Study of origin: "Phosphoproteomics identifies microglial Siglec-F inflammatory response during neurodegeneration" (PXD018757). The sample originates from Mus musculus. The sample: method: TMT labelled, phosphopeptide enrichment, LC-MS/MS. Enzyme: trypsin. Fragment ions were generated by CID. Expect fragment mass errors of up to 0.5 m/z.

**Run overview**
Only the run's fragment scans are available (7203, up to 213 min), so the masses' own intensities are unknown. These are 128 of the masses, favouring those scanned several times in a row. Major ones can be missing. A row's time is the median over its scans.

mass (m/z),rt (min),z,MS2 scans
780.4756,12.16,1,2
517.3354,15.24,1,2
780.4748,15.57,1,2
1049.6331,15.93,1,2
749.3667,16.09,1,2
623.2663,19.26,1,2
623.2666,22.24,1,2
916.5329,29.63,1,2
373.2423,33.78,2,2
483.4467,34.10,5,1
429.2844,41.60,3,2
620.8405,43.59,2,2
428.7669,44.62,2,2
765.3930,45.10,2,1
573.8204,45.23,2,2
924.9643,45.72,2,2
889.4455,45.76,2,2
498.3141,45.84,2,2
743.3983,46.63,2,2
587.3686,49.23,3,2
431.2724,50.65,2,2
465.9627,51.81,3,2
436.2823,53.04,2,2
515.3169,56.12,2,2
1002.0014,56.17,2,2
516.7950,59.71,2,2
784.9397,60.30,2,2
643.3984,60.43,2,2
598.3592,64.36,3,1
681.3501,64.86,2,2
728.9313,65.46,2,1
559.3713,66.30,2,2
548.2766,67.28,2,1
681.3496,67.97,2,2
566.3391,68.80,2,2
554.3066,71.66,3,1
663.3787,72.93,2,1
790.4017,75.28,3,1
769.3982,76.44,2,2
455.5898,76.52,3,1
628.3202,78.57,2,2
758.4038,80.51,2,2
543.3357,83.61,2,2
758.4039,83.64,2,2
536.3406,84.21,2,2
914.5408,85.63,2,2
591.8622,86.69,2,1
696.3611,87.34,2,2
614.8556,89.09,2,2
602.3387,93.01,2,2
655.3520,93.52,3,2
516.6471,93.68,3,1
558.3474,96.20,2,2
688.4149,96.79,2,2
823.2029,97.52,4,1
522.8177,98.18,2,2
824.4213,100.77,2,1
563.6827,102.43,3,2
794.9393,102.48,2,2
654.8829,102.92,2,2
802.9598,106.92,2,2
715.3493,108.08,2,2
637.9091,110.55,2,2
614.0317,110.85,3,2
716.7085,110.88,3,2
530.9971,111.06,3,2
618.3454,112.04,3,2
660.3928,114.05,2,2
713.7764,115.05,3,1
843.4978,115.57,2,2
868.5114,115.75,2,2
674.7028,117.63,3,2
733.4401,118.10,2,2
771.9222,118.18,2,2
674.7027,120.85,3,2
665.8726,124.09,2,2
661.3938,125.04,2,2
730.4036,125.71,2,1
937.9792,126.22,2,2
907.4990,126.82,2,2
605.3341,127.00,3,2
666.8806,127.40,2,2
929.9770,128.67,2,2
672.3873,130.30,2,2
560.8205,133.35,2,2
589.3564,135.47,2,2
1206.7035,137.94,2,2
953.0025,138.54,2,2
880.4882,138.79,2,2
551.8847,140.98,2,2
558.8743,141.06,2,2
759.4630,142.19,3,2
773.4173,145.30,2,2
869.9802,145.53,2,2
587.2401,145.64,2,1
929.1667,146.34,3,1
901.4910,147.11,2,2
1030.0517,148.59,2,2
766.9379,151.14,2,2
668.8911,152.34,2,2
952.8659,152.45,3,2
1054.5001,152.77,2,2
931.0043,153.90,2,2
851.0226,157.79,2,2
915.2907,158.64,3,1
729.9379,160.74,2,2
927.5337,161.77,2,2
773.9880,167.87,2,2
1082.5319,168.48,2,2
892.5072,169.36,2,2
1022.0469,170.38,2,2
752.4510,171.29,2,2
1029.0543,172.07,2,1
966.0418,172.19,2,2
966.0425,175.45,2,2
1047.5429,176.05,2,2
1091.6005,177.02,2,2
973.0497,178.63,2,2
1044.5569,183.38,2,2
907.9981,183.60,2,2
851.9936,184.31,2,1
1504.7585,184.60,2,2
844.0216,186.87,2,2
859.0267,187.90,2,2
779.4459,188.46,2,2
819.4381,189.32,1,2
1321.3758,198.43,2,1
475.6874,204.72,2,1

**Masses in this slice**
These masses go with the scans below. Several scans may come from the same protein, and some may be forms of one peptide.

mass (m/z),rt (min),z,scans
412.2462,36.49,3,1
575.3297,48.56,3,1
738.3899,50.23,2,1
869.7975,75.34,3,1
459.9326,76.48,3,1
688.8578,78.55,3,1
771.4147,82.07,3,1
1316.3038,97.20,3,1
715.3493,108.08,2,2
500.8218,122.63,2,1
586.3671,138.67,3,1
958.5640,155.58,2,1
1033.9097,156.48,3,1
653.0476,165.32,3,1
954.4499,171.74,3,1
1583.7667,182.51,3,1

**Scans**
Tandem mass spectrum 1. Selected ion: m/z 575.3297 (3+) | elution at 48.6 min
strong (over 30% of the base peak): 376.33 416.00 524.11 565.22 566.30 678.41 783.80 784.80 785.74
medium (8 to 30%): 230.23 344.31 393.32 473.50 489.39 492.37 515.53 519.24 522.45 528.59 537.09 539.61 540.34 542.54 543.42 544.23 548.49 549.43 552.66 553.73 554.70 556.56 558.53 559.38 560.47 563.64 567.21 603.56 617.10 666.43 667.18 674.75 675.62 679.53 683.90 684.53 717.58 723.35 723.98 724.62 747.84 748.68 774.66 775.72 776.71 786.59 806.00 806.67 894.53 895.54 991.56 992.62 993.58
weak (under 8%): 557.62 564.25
Top candidate: [TMT6plex]-YVGESEANIRK[TMT6plex] (about even, 50%)
What each peak is: 376.33 [y1], 393.32 [b1], 416.00 [y5 2+], 492.37 [b2], 524.11 [y7 2+], 540.34 [b8 2+], 617.10 [y9 2+], 678.41 [b4], 679.53 [b4 M+1], 894.53 [b6], 895.54 [b6 M+1]

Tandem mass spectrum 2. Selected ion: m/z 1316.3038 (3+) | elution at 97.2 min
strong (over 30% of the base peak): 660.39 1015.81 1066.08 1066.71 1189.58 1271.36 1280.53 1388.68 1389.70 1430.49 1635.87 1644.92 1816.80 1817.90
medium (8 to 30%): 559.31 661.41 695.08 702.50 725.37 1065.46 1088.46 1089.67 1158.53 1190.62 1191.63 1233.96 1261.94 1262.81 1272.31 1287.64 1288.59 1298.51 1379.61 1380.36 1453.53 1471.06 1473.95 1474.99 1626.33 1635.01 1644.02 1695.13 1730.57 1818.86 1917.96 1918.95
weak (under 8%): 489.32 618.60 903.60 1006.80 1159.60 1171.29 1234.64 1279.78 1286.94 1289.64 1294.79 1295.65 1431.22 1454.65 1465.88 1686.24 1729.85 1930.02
Top candidate: [TMT6plex]-SATPATDGSATPATDGSVTPATDGSITPATDGSVTPATDR (highly likely, 90%)
What each peak is: 489.32 [b3], 559.31 [y5], 660.39 [y6], 661.41 [y6 M+1], 695.08 [y14 2+], 903.60 [y9], 1015.81 [y21 2+], 1066.08 [y22 2+], 1088.46 [b10], 1171.29 [b24-H2O 2+], 1189.58 [b11], 1190.62 [y12], 1191.63 [y12 M+1], 1271.36 [b26-H2O 2+], 1280.53 [b26 2+], 1287.64 [y13], 1288.59 [y13 M+1], 1295.65 [y27 2+], 1379.61 [y29 2+ or b28 2+], 1388.68 [y14], 1389.70 [y14 M+1], 1430.49 [y30 2+], 1465.88 [y31 2+], 1695.13 [b35 2+], 1729.85 [y37 2+], 1816.80 [b18], 1817.90 [b18 M+1], 1917.96 [b19], 1918.95 [b19 M+1]

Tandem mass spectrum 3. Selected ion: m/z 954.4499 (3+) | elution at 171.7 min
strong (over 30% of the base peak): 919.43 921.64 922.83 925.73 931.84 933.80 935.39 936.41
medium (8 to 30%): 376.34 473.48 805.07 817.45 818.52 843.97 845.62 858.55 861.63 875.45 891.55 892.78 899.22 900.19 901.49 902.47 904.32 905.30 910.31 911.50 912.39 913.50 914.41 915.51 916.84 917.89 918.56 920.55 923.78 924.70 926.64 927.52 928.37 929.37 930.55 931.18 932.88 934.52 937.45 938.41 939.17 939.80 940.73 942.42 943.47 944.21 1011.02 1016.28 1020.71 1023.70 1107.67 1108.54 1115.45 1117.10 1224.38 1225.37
Top candidate: unidentified

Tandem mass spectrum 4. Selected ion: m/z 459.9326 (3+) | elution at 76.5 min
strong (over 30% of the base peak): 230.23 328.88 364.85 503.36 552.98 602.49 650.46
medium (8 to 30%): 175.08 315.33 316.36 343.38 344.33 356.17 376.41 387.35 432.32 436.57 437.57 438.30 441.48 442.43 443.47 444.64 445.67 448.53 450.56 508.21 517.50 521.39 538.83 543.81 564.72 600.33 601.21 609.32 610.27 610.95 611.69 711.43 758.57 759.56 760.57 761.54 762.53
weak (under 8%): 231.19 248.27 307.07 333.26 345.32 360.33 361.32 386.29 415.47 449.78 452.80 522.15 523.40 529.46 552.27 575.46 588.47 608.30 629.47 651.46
Top candidate: [TMT6plex]-RLNDFASAVR (almost certain, 98%)
What each peak is: 175.08 [y1], 364.85 [b4 2+], 386.29 [b1], 432.32 [y4], 438.30 [b5 2+], 503.36 [y5], 517.50 [b7 2+], 552.98 [b8 2+], 602.49 [b9 2+], 650.46 [y6], 651.46 [y6 M+1], 711.43 [b4-NH3]

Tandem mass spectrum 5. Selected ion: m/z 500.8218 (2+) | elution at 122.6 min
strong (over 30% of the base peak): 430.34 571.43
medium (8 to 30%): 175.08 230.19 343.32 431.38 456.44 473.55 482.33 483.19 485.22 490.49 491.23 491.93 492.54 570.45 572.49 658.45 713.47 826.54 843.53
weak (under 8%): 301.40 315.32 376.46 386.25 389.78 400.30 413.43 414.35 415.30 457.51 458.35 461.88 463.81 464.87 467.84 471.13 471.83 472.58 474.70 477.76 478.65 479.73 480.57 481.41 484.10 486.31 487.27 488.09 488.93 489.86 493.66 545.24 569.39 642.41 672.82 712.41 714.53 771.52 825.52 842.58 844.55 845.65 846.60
Top candidate: [TMT6plex]-IIDAALR (almost certain, 99%)
What each peak is: 175.08 [y1], 315.32 [a1], 343.32 [b1], 430.34 [y4], 431.38 [y4 M+1], 456.44 [b2], 491.93 [precursor-H2O 2+], 571.43 [b3], 572.49 [b3 M+1], 642.41 [b4], 658.45 [y6], 713.47 [b5], 714.53 [b5 M+1], 826.54 [b6]

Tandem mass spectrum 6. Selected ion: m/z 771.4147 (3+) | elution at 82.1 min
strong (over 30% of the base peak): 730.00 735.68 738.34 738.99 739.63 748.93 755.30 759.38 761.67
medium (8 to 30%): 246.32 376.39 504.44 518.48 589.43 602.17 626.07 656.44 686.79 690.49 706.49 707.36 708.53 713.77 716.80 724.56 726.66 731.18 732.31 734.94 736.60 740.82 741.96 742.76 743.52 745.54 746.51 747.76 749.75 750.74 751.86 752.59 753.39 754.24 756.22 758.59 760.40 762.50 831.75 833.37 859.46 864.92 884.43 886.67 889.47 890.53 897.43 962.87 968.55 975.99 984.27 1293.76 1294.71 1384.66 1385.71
Top candidate: no reliable match

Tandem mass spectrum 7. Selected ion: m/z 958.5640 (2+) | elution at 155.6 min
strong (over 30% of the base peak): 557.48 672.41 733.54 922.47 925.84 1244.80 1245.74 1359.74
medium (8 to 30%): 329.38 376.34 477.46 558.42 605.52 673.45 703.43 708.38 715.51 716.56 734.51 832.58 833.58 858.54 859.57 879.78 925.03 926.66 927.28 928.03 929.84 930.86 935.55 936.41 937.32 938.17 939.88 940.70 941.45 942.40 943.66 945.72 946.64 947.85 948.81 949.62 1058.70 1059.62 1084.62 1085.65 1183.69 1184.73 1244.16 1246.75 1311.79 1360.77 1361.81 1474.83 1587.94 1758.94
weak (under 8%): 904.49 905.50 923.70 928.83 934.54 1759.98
Top candidate: [TMT6plex]-VLDDGELLVQQTK[TMT6plex] (almost certain, 99%)
What each peak is: 329.38 [b1], 376.34 [y1], 477.46 [y2], 557.48 [b3], 558.42 [b3 M+1], 605.52 [y3], 672.41 [b4], 673.45 [b4 M+1], 715.51 [y4-H2O], 716.56 [y4-NH3], 733.54 [y4], 734.51 [y4 M+1], 832.58 [y5], 833.58 [y5 M+1], 858.54 [b6], 859.57 [b6 M+1], 945.72 [y6], 946.64 [y6 M+1], 1058.70 [y7], 1059.62 [y7 M+1], 1084.62 [b8], 1085.65 [b8 M+1], 1183.69 [b9], 1184.73 [b9 M+1], 1244.80 [y9], 1245.74 [y9 M+1], 1311.79 [b10], 1359.74 [y10], 1360.77 [y10 M+1], 1474.83 [y11], 1587.94 [y12]

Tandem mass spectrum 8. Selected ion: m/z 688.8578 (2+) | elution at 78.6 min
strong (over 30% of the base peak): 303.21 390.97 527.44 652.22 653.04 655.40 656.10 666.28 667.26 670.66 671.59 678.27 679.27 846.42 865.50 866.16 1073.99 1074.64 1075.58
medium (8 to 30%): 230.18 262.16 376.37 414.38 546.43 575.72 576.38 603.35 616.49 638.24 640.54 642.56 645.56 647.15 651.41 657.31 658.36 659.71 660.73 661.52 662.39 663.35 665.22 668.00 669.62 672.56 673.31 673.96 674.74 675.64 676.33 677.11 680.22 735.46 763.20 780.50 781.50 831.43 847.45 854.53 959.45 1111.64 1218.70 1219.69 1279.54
Top candidate: [TMT6plex]-LMEVEQDQR (about even, 50%)
What each peak is: 303.21 [y2], 546.43 [y4], 603.35 [b3], 831.43 [b5], 959.45 [b6], 1074.64 [b7], 1075.58 [b7 M+1]

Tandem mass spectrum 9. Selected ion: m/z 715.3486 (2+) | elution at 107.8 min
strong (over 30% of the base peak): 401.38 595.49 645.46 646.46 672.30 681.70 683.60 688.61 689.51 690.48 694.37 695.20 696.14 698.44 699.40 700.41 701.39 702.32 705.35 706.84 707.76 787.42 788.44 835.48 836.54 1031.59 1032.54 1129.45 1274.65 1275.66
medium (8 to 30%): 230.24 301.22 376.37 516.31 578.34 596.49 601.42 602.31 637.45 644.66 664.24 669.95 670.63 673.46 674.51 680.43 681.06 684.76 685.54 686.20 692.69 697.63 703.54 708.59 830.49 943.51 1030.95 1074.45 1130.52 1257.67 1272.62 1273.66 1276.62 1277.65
Top candidate: [TMT6plex]-AWNAYPYC[Carbamidomethyl]R (about even, 60%)
What each peak is: 301.22 [b1], 578.34 [y4-NH3], 595.49 [y4], 596.49 [y4 M+1], 601.42 [b3], 672.30 [b4], 673.46 [b4 M+1], 835.48 [b5], 836.54 [b5 M+1], 943.51 [y7], 1129.45 [y8], 1130.52 [y8 M+1]

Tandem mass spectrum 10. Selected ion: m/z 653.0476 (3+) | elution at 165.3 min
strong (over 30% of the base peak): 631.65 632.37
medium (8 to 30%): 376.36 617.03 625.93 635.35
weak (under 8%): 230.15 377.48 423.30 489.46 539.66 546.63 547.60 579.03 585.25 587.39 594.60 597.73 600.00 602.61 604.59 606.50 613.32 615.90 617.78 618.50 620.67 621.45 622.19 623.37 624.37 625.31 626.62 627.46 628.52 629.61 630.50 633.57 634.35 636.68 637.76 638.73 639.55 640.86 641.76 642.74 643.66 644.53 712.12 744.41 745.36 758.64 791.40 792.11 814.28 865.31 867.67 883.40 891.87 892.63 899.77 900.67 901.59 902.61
Top candidate: unassigned

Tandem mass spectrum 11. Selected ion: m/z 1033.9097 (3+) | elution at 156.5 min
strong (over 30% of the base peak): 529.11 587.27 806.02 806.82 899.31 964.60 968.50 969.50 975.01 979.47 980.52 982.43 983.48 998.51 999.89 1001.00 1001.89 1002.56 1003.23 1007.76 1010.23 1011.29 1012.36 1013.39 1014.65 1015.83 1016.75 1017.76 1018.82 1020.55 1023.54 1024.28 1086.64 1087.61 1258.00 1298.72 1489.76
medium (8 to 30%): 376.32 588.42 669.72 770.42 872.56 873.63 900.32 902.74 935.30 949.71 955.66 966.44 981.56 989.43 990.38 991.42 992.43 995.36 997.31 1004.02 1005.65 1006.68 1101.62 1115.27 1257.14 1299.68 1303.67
Top candidate: [TMT6plex]-VDK[TMT6plex]GVVPLAGTDGETTTQGLDGLLER (highly likely, 90%)
What each peak is: 529.11 [b6 2+], 587.27 [y5], 669.72 [b9 2+], 806.02 [b12 2+], 872.56 [y8], 899.31 [b14 2+], 949.71 [b15 2+], 999.89 [b16 2+], 1101.62 [y10], 1257.14 [b21 2+], 1303.67 [y12], 1489.76 [y14]

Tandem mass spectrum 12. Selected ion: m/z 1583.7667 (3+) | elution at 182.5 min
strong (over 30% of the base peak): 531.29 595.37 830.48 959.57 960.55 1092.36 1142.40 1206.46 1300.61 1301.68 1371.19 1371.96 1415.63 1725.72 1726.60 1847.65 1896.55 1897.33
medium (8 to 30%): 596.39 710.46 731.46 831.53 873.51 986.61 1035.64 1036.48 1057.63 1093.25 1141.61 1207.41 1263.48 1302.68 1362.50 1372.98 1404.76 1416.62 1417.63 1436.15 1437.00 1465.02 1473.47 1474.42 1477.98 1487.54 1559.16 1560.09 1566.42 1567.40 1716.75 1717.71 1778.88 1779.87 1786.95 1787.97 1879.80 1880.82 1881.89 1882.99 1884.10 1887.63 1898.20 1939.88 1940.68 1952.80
Top candidate: [TMT6plex]-VSDTVVEPYNATLSVHQLVENTDETYSIDNEALYDIC[Carbamidomethyl]FR (almost certain, 99%)
What each peak is: 531.29 [b3], 595.37 [y4], 596.39 [y4 M+1], 710.46 [y5], 731.46 [b5], 830.48 [b6], 831.53 [b6 M+1], 873.51 [y6], 959.57 [b7], 960.55 [b7 M+1], 986.61 [y7], 1035.64 [b17 2+], 1057.63 [y8], 1092.36 [b18 2+], 1141.61 [b19 2+], 1206.46 [b20 2+], 1263.48 [b21 2+], 1300.61 [y10], 1301.68 [y10 M+1], 1371.19 [b23 2+], 1404.76 [b11], 1415.63 [y11], 1416.62 [y11 M+1], 1436.15 [b24 2+], 1473.47 [y24 2+], 1474.42 [y38 3+], 1566.42 [y26 2+], 1725.72 [b29 2+], 1778.88 [y14], 1779.87 [y14 M+1], 1786.95 [b15-H2O], 1847.65 [y31 2+], 1879.80 [y15], 1880.82 [y15 M+1]

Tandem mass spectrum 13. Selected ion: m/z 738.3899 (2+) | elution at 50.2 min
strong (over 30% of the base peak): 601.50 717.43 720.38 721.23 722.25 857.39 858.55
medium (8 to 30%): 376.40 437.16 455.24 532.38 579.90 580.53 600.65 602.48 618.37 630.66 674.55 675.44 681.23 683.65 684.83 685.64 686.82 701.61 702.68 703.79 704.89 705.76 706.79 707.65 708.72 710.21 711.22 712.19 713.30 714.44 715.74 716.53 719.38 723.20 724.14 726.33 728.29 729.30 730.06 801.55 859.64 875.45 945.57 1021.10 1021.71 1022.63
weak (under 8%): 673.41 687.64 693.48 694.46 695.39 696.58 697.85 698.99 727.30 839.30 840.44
Top candidate: unassigned

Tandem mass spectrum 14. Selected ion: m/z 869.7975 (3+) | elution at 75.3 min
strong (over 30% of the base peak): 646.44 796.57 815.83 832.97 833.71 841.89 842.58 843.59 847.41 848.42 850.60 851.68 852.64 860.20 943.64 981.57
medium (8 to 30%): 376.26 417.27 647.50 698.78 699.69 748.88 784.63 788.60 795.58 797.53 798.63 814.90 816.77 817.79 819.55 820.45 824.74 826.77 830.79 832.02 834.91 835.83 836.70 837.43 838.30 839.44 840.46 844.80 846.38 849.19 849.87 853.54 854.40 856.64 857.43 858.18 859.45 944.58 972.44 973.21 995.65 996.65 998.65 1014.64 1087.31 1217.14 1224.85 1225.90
Top candidate: [TMT6plex]-LPSPTAAPQQSASQATPVTQGQGR (highly likely, 90%)
What each peak is: 417.27 [y4], 646.44 [y6], 647.50 [y6 M+1], 788.60 [b14-H2O 2+], 796.57 [b6], 832.97 [b15 2+], 842.58 [y8], 843.59 [y8 M+1], 943.64 [y9], 944.58 [y9 M+1], 981.57 [b18 2+], 1014.64 [y10], 1087.31 [b20-H2O 2+], 1217.14 [b23 2+]

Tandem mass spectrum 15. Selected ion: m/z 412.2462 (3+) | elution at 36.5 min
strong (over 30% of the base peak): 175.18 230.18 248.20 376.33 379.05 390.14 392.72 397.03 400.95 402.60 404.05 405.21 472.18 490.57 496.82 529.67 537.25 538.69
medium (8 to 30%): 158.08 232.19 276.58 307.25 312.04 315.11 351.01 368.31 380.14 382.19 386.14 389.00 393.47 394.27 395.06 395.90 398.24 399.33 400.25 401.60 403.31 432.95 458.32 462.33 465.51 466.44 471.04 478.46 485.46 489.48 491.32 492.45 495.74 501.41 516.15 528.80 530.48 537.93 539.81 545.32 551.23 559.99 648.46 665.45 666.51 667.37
Top candidate: unknown

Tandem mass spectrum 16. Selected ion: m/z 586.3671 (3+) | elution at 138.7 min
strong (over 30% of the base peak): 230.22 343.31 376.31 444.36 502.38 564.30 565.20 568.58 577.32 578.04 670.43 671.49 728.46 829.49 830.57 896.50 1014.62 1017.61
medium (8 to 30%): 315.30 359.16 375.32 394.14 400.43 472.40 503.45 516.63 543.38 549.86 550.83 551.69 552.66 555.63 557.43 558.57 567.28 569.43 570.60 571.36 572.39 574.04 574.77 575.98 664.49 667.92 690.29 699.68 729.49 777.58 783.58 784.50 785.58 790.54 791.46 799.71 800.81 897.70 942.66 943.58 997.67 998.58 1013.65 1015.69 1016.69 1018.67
Top candidate: none found

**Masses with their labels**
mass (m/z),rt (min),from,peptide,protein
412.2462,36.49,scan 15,unknown,-
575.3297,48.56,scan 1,[TMT6plex]-YVGESEANIRK[TMT6plex] (only a guess),"Nsf, if the peptide is right"
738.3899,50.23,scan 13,unknown,-
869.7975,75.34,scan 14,[TMT6plex]-LPSPTAAPQQSASQATPVTQGQGR,Syn1
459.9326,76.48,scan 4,[TMT6plex]-RLNDFASAVR,Cox5a
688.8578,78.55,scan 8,[TMT6plex]-LMEVEQDQR (uncertain),"Camkv, if the peptide is right"
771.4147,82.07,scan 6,unknown,-
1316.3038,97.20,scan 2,[TMT6plex]-SATPATDGSATPATDGSVTPATDGSITPATDGSVTPATDR,Camkv
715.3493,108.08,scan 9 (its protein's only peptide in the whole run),[TMT6plex]-AWNAYPYC[Carbamidomethyl]R (uncertain),"Pitpna (or a close relative), if the peptide is right (rests on one peptide)"
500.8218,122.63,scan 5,[TMT6plex]-IIDAALR,Cox5a
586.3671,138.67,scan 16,unknown,-
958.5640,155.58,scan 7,[TMT6plex]-VLDDGELLVQQTK[TMT6plex],Nsf
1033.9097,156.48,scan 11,[TMT6plex]-VDK[TMT6plex]GVVPLAGTDGETTTQGLDGLLER,Aldoc
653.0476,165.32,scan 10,unknown,-
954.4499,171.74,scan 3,unknown,-
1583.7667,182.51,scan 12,[TMT6plex]-VSDTVVEPYNATLSVHQLVENTDETYSIDNEALYDIC[Carbamidomethyl]FR,Tubb2a

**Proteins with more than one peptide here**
- Scans 4 and 5: 2 peptides of Cytochrome c oxidase subunit 5A, mitochondrial (Cox5a, P12787). These scans cover residues 84-90 and 94-103 of its 146 residues.